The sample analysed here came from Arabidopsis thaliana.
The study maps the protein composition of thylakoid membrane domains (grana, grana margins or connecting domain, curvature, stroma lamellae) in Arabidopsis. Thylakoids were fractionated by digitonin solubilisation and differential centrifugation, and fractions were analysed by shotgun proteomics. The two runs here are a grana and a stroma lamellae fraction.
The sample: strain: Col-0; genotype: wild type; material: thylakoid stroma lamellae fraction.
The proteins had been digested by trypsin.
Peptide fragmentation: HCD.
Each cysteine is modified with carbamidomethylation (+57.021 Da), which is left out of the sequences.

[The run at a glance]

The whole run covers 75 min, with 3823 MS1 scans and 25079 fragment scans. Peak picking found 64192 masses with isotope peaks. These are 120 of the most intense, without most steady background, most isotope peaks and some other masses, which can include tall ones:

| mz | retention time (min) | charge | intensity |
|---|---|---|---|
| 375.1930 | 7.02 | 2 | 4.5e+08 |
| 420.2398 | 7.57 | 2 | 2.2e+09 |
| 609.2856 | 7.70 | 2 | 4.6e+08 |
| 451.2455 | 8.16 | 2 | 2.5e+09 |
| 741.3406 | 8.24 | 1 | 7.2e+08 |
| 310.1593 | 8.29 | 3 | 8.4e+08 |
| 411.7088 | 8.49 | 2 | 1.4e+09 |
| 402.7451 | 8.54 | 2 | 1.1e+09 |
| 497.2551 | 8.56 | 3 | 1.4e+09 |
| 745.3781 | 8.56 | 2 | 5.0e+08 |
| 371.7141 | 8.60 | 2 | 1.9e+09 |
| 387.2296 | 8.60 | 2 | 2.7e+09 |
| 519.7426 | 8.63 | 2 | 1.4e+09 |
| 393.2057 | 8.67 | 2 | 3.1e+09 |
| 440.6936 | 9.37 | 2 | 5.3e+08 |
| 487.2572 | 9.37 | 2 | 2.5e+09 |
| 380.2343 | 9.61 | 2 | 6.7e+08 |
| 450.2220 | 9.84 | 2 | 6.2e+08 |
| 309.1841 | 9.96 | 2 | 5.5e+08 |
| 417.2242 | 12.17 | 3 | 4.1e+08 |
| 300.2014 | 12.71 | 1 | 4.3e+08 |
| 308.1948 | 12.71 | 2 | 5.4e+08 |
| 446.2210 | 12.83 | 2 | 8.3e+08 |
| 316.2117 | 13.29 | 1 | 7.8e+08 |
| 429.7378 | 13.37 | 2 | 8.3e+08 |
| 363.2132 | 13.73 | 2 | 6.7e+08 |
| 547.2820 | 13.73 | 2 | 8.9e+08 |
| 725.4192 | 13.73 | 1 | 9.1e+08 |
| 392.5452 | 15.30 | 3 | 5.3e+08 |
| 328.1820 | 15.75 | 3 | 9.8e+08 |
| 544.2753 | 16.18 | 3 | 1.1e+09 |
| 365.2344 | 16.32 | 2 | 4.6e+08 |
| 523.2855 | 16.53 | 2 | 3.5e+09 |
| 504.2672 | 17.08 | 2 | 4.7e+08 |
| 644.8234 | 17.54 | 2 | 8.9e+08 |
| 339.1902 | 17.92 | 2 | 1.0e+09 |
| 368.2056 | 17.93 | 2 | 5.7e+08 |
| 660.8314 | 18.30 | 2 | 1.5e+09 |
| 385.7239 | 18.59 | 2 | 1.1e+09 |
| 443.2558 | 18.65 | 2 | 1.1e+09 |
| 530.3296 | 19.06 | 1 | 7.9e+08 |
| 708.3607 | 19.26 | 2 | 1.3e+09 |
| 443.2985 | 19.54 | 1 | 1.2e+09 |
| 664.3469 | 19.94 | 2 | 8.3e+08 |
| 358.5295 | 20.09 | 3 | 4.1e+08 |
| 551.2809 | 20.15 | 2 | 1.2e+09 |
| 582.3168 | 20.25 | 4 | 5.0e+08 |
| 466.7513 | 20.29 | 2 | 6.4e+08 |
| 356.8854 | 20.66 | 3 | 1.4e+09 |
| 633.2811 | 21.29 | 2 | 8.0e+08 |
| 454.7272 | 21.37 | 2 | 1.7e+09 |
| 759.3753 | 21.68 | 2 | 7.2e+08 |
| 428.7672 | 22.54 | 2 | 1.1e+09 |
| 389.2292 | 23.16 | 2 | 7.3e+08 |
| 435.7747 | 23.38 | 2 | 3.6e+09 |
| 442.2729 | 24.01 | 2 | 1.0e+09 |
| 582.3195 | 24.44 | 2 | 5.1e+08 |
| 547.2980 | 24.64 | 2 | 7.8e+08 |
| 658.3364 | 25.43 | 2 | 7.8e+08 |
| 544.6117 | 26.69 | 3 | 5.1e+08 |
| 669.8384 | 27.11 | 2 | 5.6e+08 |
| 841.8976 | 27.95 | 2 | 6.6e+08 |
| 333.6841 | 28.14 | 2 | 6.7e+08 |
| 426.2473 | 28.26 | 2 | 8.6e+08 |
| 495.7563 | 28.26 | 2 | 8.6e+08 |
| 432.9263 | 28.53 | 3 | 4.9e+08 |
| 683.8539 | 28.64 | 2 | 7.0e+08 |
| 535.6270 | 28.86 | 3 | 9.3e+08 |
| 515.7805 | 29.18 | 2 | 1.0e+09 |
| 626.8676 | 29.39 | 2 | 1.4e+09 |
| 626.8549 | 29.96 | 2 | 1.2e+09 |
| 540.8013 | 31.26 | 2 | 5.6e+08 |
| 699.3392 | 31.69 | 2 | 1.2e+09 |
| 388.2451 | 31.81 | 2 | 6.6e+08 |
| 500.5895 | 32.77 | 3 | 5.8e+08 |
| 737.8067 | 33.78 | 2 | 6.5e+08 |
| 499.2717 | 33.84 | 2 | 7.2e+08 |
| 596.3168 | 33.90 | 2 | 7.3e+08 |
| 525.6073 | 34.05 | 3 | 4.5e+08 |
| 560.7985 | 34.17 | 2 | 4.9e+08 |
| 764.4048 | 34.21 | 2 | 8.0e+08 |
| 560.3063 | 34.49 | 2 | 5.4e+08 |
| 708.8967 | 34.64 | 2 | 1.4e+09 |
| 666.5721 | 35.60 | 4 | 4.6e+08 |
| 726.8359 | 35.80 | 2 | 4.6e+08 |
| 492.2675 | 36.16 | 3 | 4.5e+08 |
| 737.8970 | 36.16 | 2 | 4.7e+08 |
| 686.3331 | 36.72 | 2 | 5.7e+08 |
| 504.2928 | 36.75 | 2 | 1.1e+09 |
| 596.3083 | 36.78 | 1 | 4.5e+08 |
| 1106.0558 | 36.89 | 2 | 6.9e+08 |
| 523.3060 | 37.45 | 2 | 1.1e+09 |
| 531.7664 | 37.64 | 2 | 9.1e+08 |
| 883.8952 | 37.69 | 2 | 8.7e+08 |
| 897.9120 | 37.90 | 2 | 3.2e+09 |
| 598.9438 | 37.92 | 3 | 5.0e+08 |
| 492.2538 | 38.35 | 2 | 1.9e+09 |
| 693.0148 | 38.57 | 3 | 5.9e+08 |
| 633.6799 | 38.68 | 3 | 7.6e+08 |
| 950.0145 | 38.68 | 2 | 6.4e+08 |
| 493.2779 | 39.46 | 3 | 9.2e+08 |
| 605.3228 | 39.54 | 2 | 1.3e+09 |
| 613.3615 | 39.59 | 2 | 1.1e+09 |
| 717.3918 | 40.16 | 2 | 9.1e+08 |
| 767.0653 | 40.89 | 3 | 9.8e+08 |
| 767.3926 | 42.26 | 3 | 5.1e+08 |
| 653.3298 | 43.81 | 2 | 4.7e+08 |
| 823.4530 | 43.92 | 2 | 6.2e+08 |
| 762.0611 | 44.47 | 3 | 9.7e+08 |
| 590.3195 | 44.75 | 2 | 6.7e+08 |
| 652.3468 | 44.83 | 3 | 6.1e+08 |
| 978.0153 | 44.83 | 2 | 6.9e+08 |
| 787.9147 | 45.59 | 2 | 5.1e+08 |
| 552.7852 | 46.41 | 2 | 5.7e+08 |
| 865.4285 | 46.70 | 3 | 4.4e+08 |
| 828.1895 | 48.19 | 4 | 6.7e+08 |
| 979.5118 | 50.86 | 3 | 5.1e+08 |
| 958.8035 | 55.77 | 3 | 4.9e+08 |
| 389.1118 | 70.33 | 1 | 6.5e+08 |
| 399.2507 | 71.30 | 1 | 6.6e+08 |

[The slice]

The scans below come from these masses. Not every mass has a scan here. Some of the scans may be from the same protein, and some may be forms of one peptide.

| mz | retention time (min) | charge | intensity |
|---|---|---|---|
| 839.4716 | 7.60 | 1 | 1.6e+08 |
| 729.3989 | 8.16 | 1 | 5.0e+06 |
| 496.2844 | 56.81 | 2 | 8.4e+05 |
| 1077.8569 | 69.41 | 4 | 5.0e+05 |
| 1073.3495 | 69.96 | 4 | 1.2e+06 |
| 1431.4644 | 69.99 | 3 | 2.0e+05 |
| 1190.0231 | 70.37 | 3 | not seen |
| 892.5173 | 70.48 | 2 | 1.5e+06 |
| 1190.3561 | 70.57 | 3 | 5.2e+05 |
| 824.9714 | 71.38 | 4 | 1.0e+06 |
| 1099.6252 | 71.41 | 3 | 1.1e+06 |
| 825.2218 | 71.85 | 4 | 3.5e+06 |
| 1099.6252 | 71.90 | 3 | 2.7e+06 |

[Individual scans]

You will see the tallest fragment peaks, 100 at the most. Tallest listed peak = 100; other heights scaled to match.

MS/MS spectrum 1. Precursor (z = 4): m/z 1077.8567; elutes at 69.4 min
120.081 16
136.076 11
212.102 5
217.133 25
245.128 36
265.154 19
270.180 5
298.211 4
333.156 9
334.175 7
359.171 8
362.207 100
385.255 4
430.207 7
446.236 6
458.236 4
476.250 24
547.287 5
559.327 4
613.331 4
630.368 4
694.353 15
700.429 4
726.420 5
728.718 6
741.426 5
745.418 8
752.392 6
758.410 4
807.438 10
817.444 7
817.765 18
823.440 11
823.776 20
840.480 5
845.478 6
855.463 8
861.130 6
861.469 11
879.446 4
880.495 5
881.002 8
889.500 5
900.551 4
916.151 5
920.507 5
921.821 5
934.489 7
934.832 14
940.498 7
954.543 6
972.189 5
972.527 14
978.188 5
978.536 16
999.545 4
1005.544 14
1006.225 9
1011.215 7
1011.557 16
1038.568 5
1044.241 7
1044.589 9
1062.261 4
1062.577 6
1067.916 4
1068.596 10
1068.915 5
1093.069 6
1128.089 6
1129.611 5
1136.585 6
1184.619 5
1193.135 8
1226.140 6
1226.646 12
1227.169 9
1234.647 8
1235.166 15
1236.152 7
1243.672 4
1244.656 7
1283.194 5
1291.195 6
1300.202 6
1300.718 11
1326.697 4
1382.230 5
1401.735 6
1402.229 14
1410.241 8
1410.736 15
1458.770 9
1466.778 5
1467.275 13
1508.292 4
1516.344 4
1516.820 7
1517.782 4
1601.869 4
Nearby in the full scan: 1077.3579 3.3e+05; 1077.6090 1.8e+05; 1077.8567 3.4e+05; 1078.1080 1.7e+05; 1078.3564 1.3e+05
Matched peaks:
  362.207 y3
  476.250 y4
  265.154 y2
  120.081 immonium F
  1011.557 b28+++ iso1
  1235.166 b23-NH3++
  694.353 y6
  1410.736 b26++ iso1
  1402.229 b26-NH3++ iso1
  1467.275 b27++ iso1
  136.076 immonium Y
  807.438 y7
  333.156 int(FAN)
  745.418 b14-NH3++
  881.002 b17-NH3++
  1234.647 b23-H2O++
  359.171 int(NPF)
  1410.241 b26++
  1193.135 b22++
  1044.241 b29+++
  940.498 b26+++
  1011.215 b28+++
  334.175 int(IYG)
  430.207 int(FANP)
  1128.089 b21-NH3++
  1136.585 b21++
  845.478 b16-NH3++
  1401.735 b26-NH3++
  954.543 b18-NH3++
  446.236 int(LFAN)
  1291.195 b24-H2O++
  1300.202 b24++
  1466.778 b27++
  270.180 int(GLV)
  1184.619 b22-NH3++
  889.500 b17++
  920.507 y8
  880.495 b17-H2O++
  547.287 y5
  978.188 b27+++
  1243.672 b23++
  1516.344 b28++
  1067.916 b30+++
  458.236 y4-H2O
  298.211 int(LAL)
Assignment: QPEAEGKIRGTLLLSLAFM[Oxidation]EALTIYGLVVALALLFANPFV via the M+3 peak
Match confidence: 80%
Next best: QP[Oxidation]EAEGKIRGTLLLSLAFMEALTIYGLVVALALLFANPFV via the M+3 peak 5%
From: ATP synthase subunit c, chloroplastic (atpH, P56760)

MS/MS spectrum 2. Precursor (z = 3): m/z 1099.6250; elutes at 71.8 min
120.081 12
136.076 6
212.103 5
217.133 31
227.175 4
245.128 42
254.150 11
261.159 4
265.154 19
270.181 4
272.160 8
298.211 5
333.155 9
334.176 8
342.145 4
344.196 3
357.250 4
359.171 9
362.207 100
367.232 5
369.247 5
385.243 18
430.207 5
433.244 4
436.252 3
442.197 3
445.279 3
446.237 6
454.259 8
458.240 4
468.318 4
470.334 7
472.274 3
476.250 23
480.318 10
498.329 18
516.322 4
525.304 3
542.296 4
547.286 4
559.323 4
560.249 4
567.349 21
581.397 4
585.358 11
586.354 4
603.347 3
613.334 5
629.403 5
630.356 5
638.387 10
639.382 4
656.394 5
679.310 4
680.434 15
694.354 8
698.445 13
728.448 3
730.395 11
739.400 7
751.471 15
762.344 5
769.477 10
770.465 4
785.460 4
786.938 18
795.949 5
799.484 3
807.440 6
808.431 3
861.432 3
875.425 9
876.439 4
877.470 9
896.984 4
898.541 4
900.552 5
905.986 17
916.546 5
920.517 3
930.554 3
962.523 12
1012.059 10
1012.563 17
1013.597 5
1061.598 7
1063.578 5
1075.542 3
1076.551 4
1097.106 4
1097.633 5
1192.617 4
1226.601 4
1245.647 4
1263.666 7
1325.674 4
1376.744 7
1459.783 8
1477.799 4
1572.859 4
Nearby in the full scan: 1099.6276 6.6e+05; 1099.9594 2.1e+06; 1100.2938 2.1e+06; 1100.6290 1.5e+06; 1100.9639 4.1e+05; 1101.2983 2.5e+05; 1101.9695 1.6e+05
Matched peaks:
  362.207 y3
  245.128 int(PF)
  217.133 int(PF-CO)
  476.250 y4
  567.349 b6-H2O
  265.154 y2
  498.329 b5
  385.243 b4
  751.471 b8-H2O
  680.434 b7-H2O
  698.445 b7
  120.081 immonium F
  254.150 b3-H2O
  585.358 b6
  769.477 b8
  480.318 b5-H2O
  333.155 int(FAN)
  359.171 int(NPF)
  1459.783 b14-H2O
  334.176 int(IYG)
  694.354 y6
  272.160 b3
  1263.666 b12
  470.334 a5
  1376.744 b13
  807.440 y7
  446.237 int(LFAN)
  136.076 immonium Y
  369.247 int(GLVV)
  298.211 int(LAL)
  212.103 int(NP)
  430.207 int(FANP)
  367.232 b4-H2O
  1063.578 b10
  916.546 b9
  458.240 y4-H2O
  1477.799 b14
  898.541 b9-H2O
  270.181 int(GLV)
  357.250 a4
  433.244 int(YGLV)
  261.159 int(LF)
  1572.859 b15-H2O
  547.286 y5
  227.175 int(LL)
  1245.647 b12-H2O
  1192.617 b11
  920.517 y8
  344.196 y3-H2O
  445.279 int(ALLF)
Assignment: GTLLLSLAFM[Oxidation]EALTIYGLVVALALLFANPFV
Match confidence: 99%
From: ATP synthase subunit c, chloroplastic (atpH, P56760)

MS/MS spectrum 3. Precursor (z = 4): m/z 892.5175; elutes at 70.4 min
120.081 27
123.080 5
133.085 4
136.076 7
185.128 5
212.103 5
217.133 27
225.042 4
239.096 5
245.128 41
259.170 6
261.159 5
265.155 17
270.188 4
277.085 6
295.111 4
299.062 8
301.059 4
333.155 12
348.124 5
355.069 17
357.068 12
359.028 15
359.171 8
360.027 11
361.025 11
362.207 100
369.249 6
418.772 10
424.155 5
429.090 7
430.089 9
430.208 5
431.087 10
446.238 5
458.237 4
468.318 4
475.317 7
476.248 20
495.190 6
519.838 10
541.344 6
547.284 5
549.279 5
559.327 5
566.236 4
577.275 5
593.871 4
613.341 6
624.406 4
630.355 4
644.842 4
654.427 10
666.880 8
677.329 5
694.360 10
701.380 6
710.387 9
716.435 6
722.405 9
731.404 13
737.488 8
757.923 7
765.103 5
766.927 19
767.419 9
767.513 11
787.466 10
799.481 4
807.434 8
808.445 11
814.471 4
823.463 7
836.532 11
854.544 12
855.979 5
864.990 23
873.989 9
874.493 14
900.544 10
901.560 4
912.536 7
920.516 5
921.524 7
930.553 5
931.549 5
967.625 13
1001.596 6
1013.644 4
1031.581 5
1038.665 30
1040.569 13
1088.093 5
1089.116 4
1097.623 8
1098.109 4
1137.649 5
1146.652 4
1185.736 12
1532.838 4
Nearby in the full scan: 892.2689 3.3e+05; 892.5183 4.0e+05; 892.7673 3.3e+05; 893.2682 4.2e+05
Matched peaks:
  362.207 y3
  245.128 int(PF)
  1038.665 b10
  217.133 int(PF-CO)
  120.081 immonium F
  864.990 b16-H2O++
  476.248 y4
  766.927 b14++
  265.155 y2
  874.493 b16++ iso1
  967.625 b9
  731.404 b13++
  1040.569 b19++
  1185.736 b11
  333.155 int(FAN)
  854.544 b8
  836.532 b8-H2O
  767.513 b7
  654.427 b6
  694.360 y6
  519.838 b10++
  418.772 b8-H2O++
  873.989 b16++
  722.405 b13-H2O++
  807.434 y7
  666.880 b12++
  359.171 int(NPF)
  136.076 immonium Y
  823.463 b15++
  921.524 b17-H2O++
  757.923 b14-H2O++
  475.317 b9-H2O++
  495.190 int(AFM[Oxidation]E)
  369.249 int(GLVV)
  541.344 b5
  277.085 int(M[Oxidation]E)
  430.208 int(FANP)
  185.128 int(LA)
  1031.581 b19-H2O++
  446.238 int(LFAN)
  261.159 int(LF)
  677.329 y6-NH3
  424.155 int(FM[Oxidation]E)
  1137.649 b21-H2O++
  547.284 y5
  930.553 b17++
  212.103 int(NP)
  920.516 y8
  270.188 b2
  458.237 y4-H2O
  1146.652 b21++
  814.471 b15-H2O++
  1532.838 b14
  295.111 int(FM[Oxidation])
Assignment: IRGTLLLSLAFM[Oxidation]EALTIYGLVVALALLFANPFV via the M+1 peak
Match confidence: 99%
From: ATP synthase subunit c, chloroplastic (atpH, P56760)

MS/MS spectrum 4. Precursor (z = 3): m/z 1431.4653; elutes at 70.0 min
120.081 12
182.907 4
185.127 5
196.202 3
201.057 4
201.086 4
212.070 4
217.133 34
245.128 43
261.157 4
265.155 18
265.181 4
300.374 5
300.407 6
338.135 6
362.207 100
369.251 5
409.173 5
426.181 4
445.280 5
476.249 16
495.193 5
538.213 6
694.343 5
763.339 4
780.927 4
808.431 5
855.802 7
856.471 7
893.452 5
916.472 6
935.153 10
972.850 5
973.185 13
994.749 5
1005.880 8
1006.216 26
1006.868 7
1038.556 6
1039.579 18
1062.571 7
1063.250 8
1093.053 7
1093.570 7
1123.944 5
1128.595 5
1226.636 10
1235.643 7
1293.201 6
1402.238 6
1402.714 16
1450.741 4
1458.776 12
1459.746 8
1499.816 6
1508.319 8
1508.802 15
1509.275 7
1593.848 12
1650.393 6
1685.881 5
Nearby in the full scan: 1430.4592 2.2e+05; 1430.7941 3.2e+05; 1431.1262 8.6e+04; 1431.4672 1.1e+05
Matched peaks:
  362.207 y3
  265.155 y2
  1402.714 b26++
  476.249 y4
  1508.802 b28++
  1593.848 b30++
  120.081 immonium F
  1093.570 b20++
  538.213 b5-H2O
  1499.816 b28-H2O++
  338.135 b3-H2O
  1650.393 b31++
  694.343 y6
  409.173 b4-H2O
  1450.741 b27-NH3++
Assignment: Q[Deamidated]PEAEGKIRGTLLLSLAFMEALTIYGLVVALALLFANPFV via the M+2 peak
Match confidence: 45%
Next best: QPEAEGKIRGTLLLSLAFMEALTIYGLVVALALLFANPFV via the M+3 peak 10%
From: ATP synthase subunit c, chloroplastic (atpH, P56760), if the peptide is right

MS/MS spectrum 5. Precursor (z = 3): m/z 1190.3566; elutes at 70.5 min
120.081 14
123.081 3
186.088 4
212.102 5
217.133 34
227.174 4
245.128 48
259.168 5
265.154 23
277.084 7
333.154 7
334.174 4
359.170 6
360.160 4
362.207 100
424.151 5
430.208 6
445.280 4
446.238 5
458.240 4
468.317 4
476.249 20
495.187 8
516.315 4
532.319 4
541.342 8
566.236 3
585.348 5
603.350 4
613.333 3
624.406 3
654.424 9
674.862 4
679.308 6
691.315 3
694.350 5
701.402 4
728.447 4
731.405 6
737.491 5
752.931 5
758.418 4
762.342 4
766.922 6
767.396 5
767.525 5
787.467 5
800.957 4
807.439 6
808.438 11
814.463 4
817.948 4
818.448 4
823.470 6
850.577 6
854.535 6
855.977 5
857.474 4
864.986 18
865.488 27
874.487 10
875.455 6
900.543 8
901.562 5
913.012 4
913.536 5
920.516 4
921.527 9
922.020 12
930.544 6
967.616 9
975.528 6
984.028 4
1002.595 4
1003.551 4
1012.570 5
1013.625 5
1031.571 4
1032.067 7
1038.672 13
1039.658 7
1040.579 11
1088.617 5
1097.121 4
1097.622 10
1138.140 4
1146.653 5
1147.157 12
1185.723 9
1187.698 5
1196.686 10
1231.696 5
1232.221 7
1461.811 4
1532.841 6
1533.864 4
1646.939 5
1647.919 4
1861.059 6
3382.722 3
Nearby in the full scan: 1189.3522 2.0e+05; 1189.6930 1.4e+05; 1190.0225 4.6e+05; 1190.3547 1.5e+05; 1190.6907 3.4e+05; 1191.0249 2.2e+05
Matched peaks:
  362.207 y3
  245.128 int(PF)
  217.133 int(PF-CO)
  865.488 b16-NH3++
  265.154 y2
  476.249 y4
  864.986 b16-H2O++
  120.081 immonium F
  1038.672 b10
  1147.157 b21++ iso1
  922.020 b17-NH3++
  808.438 y7 iso1
  1040.579 b19++
  1097.622 b20++ iso1
  654.424 b6
  921.527 b17-H2O++
  967.616 b9
  1185.723 b11
  495.187 int(AFM[Oxidation]E)
  541.342 b5
  333.154 int(FAN)
  277.084 int(M[Oxidation]E)
  1032.067 b19-NH3++
  807.439 y7
  731.405 b13++
  766.922 b14++
  359.170 int(NPF)
  854.535 b8
  430.208 int(FANP)
  823.470 b15++
  1532.841 b14
  930.544 b17++
  767.525 b7
  424.151 int(FM[Oxidation]E)
  446.238 int(LFAN)
  212.102 int(NP)
  1088.617 b20-NH3++
  694.350 y6
  1146.653 b21++
  1187.698 b22-NH3++
  1231.696 b23++
  1097.121 b20++
  334.174 int(IYG)
  814.463 b15-H2O++
  758.418 b14-NH3++
  227.174 int(LL)
  1461.811 b13
  920.516 y8
  445.280 int(ALLF)
  1031.571 b19-H2O++
  1003.551 b18-NH3++
  458.240 y4-H2O
  1138.140 b21-NH3++
  186.088 int(AN)
Assignment: IRGTLLLSLAFM[Oxidation]EALTIYGLVVALALLFANPFV via the M+3 peak
Match confidence: 99%
From: ATP synthase subunit c, chloroplastic (atpH, P56760)

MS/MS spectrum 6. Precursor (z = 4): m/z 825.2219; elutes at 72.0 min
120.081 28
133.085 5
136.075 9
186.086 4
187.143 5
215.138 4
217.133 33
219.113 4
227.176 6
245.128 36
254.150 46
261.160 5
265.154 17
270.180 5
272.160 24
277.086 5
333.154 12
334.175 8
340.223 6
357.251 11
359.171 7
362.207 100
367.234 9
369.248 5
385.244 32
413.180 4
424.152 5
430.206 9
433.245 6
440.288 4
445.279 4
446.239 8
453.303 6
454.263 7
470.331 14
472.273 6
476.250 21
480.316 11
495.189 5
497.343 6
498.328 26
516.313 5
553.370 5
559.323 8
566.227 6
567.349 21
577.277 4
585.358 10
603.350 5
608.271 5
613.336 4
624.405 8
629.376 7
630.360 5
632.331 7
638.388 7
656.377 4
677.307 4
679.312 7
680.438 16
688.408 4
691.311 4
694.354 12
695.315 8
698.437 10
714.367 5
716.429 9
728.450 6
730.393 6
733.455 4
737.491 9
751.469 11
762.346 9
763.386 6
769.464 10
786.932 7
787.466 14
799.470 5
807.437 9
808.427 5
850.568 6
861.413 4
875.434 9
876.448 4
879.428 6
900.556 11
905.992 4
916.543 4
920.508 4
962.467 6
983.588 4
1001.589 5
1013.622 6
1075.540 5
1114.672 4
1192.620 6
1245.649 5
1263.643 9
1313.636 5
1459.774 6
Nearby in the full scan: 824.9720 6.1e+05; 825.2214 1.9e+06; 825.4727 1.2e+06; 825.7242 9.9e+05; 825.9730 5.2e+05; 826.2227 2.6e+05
Matched peaks:
  362.207 y3
  254.150 b3-H2O
  245.128 int(PF)
  217.133 int(PF-CO)
  385.244 b4
  120.081 immonium F
  498.328 b5
  272.160 b3
  476.250 y4
  567.349 b6-H2O
  265.154 y2
  680.438 b7-H2O
  470.331 a5
  333.154 int(FAN)
  694.354 y6
  480.316 b5-H2O
  357.251 a4
  751.469 b8-H2O
  585.358 b6
  698.437 b7
  367.234 b4-H2O
  1263.643 b12
  807.437 y7
  136.075 immonium Y
  430.206 int(FANP)
  446.239 int(LFAN)
  334.175 int(IYG)
  359.171 int(NPF)
  1459.774 b14-H2O
  433.245 int(YGLV)
  1192.620 b11
  227.176 int(LL)
  369.248 int(GLVV)
  1245.649 b12-H2O
  495.189 int(AFM[Oxidation]E)
  187.143 int(TL-CO)
  261.160 int(LF)
  424.152 int(FM[Oxidation]E)
  270.180 int(GLV)
  277.086 int(M[Oxidation]E)
  215.138 int(TL)
  916.543 b9
  445.279 int(ALLF)
  920.508 y8
  219.113 int(AF)
  186.086 int(AN)
Assignment: GTLLLSLAFM[Oxidation]EALTIYGLVVALALLFANPFV via the M+1 peak
Match confidence: 90%
From: ATP synthase subunit c, chloroplastic (atpH, P56760)

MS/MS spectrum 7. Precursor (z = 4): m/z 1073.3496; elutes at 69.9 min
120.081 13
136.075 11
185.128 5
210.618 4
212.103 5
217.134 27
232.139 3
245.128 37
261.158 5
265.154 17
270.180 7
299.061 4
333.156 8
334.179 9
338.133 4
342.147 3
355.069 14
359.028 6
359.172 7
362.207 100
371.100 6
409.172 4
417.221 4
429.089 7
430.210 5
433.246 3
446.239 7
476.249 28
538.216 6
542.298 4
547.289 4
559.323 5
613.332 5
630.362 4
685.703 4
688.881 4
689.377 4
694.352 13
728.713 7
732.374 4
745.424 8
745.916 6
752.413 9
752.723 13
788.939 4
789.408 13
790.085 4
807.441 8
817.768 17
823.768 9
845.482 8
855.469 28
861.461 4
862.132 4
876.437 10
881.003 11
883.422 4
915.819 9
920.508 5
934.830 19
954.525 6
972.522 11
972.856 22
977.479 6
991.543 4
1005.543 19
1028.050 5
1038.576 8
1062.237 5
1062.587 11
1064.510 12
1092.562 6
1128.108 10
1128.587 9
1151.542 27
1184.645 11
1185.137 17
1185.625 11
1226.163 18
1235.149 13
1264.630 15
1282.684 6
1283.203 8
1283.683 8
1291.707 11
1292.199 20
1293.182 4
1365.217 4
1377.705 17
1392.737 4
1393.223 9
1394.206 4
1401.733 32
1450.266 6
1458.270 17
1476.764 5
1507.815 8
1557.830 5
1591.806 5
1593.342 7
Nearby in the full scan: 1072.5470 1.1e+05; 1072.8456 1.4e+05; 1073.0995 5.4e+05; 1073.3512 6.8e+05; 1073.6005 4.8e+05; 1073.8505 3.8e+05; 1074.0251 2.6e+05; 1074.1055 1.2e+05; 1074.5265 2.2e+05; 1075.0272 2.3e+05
Compared with scan 2, the neutral mass is about 993.52 Da heavier. Shared peaks include that scan's y2, y3, y4, y5, y6, y7 and y8.
Matched peaks:
  362.207 y3
  476.249 y4
  265.154 y2
  1264.630 b12-NH3
  120.081 immonium F
  694.352 y6
  136.075 immonium Y
  1185.625 b22++
  881.003 b17-H2O++
  333.156 int(FAN)
  745.424 b14-H2O++
  807.441 y7
  845.482 b16-H2O++
  1283.683 b24-H2O++
  446.239 int(LFAN)
  359.172 int(NPF)
  270.180 int(GLV)
  745.916 b14-NH3++
  1450.266 b27-H2O++
  538.216 b5-H2O
  954.525 b18-H2O++
  920.508 y8
  430.210 int(FANP)
  862.132 b24+++
  409.172 b4-H2O
  689.377 b13-NH3++
  338.133 b3-H2O
  1365.217 b25-H2O++
  788.939 b15-H2O++
  688.881 b13-H2O++
  991.543 y9
  547.289 y5
  433.246 int(YGLV)
Assignment: Q[Deamidated]PEAEGKIRGTLLLSLAFMEALTIYGLVVALALLFANPFV
Match confidence: 55%
Next best: QPEAEGKIRGTLLLSLAFMEALTIYGLVVALALLFANPFV via the M+1 peak 30%
From: ATP synthase subunit c, chloroplastic (atpH, P56760)

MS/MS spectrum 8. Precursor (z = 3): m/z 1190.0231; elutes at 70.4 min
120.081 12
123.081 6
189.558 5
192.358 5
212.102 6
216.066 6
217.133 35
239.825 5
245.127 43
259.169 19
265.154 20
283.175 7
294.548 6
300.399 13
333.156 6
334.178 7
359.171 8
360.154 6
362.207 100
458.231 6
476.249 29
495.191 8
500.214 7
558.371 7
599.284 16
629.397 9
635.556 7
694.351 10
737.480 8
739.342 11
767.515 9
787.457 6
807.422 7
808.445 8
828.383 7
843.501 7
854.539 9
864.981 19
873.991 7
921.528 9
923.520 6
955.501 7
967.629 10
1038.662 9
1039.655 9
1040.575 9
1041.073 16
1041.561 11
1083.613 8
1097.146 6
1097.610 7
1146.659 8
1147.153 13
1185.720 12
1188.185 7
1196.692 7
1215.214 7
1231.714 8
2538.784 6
Matched peaks:
  362.207 y3
  245.127 int(PF)
  217.133 int(PF-CO)
  476.249 y4
  265.154 y2
  864.981 b16-H2O++
  1041.073 b19++ iso1
  1147.153 b21++ iso1
  120.081 immonium F
  1185.720 b11
  694.351 y6
  967.629 b9
  1040.575 b19++
  854.539 b8
  921.528 b17-H2O++
  1038.662 b10
  767.515 b7
  495.191 int(AFM[Oxidation]E)
  359.171 int(NPF)
  1146.659 b21++
  1231.714 b23++
  873.991 b16++
  334.178 int(IYG)
  212.102 int(NP)
  333.156 int(FAN)
Assignment: IRGTLLLSLAFM[Oxidation]EALTIYGLVVALALLFANPFV via the M+2 peak
Match confidence: 90%
From: ATP synthase subunit c, chloroplastic (atpH, P56760)

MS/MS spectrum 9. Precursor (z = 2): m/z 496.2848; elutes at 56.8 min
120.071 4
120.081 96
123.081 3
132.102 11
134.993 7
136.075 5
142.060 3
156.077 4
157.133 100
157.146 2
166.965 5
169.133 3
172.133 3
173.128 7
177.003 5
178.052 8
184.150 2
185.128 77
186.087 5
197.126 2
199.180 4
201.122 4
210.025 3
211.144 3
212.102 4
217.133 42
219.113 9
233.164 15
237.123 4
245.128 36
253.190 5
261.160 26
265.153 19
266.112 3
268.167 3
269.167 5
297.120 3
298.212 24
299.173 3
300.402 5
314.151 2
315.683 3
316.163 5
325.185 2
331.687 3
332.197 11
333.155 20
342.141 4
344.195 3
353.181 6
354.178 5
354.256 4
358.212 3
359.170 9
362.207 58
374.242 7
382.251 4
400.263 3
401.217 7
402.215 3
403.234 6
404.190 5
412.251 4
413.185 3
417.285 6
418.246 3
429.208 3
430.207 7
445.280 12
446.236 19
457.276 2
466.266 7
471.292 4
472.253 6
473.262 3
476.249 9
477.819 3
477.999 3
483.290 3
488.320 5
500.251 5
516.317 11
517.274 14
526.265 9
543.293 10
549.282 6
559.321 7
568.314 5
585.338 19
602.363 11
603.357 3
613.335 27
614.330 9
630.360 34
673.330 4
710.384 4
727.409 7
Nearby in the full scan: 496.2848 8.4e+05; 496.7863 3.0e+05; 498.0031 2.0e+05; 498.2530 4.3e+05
Against scan 2, the neutral mass is about 2305.30 Da lighter. Recurring here: that scan's y2, y3 and y4.
Matched peaks:
  157.133 a2
  120.081 immonium F
  185.128 b2
  362.207 y3
  217.133 int(PF-CO)
  245.128 int(PF)
  630.360 b6
  613.335 b6-NH3
  261.160 int(LF)
  298.212 b3
  333.155 int(FAN)
  446.236 int(LFAN)
  265.153 y2
  233.164 int(LF-CO)
  445.280 b4
  332.197 int(LFA)
  516.317 b5
  602.363 a6
  219.113 int(FA)
  359.170 int(NPF)
  476.249 y4
  430.207 int(FANP)
  374.242 int(LLF)
  727.409 b7
  417.285 a4
  488.320 a5
  186.087 int(AN)
  212.102 int(NP)
  710.384 b7-NH3
  344.195 y3-H2O
Assignment: ALLFANPFV
Match confidence: 99%
From: ATP synthase subunit c, chloroplastic (atpH, P56760)

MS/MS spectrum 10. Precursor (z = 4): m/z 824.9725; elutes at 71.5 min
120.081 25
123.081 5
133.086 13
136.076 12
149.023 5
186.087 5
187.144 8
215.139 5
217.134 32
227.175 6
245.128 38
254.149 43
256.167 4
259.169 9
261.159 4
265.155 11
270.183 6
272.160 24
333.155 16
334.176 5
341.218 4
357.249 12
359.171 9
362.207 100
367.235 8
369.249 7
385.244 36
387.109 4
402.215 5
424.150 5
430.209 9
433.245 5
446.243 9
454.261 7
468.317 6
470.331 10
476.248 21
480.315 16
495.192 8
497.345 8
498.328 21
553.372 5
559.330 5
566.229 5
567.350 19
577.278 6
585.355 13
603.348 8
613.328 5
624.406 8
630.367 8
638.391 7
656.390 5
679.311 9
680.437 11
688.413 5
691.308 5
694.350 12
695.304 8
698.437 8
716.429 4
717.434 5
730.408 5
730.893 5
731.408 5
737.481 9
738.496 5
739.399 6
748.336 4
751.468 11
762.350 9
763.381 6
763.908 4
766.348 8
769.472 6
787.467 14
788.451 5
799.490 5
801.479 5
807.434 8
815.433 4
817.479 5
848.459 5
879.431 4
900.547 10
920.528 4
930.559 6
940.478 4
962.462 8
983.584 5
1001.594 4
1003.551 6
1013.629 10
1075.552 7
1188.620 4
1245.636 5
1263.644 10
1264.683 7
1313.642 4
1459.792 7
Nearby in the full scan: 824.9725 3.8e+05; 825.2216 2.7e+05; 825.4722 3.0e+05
Same neutral mass as scan 2, at another charge and at about the same time. Shared peaks include scan 2's b8, b12, y2, y3, y4, y6, y7 and y8.
Matched peaks:
  362.207 y3
  254.149 b3-H2O
  245.128 int(PF)
  385.244 b4
  217.134 int(PF-CO)
  120.081 immonium F
  272.160 b3
  498.328 b5
  476.248 y4
  567.350 b6-H2O
  333.155 int(FAN)
  480.315 b5-H2O
  585.355 b6
  357.249 a4
  136.076 immonium Y
  694.350 y6
  265.155 y2
  751.468 b8-H2O
  680.437 b7-H2O
  1263.644 b12
  470.331 a5
  430.209 int(FANP)
  359.171 int(NPF)
  698.437 b7
  495.192 int(AFM[Oxidation]E)
  807.434 y7
  187.144 int(TL-CO)
  367.235 b4-H2O
  369.249 int(GLVV)
  1459.792 b14-H2O
  270.183 int(GLV)
  769.472 b8
  227.175 int(LL)
  186.087 int(AN)
  334.176 int(IYG)
  1245.636 b12-H2O
  215.139 int(TL)
  424.150 int(FM[Oxidation]E)
  433.245 int(YGLV)
  261.159 int(LF)
  920.528 y8
Assignment: GTLLLSLAFM[Oxidation]EALTIYGLVVALALLFANPFV
Match confidence: 90%
From: ATP synthase subunit c, chloroplastic (atpH, P56760)

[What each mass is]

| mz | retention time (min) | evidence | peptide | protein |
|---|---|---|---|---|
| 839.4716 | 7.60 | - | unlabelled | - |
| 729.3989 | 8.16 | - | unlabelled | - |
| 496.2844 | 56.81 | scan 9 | ALLFANPFV | atpH |
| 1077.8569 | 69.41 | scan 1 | QPEAEGKIRGTLLLSLAFM[Oxidation]EALTIYGLVVALALLFANPFV via the M+3 peak (site uncertain) | atpH |
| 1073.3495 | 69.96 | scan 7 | Q[Deamidated]PEAEGKIRGTLLLSLAFMEALTIYGLVVALALLFANPFV (uncertain) | atpH |
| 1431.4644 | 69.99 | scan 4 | Q[Deamidated]PEAEGKIRGTLLLSLAFMEALTIYGLVVALALLFANPFV via the M+2 peak (only a guess) | atpH, if the peptide is right |
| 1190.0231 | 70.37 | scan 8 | IRGTLLLSLAFM[Oxidation]EALTIYGLVVALALLFANPFV via the M+2 peak | atpH |
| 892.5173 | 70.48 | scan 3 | IRGTLLLSLAFM[Oxidation]EALTIYGLVVALALLFANPFV via the M+1 peak | atpH |
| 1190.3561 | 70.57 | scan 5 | IRGTLLLSLAFM[Oxidation]EALTIYGLVVALALLFANPFV via the M+3 peak | atpH |
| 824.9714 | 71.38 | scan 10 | GTLLLSLAFM[Oxidation]EALTIYGLVVALALLFANPFV | atpH |
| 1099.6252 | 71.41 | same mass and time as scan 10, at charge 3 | GTLLLSLAFM[Oxidation]EALTIYGLVVALALLFANPFV | atpH |
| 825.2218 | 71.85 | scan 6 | GTLLLSLAFM[Oxidation]EALTIYGLVVALALLFANPFV via the M+1 peak | atpH |
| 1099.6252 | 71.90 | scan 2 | GTLLLSLAFM[Oxidation]EALTIYGLVVALALLFANPFV | atpH |

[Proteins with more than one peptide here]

- Scans 1, 2, 3, 5, 6, 7, 8, 9 and 10: 4 peptides of ATP synthase subunit c, chloroplastic (atpH, P56760). These scans cover residues 42-81 of its 81 residues. Scan 4 may belong here too.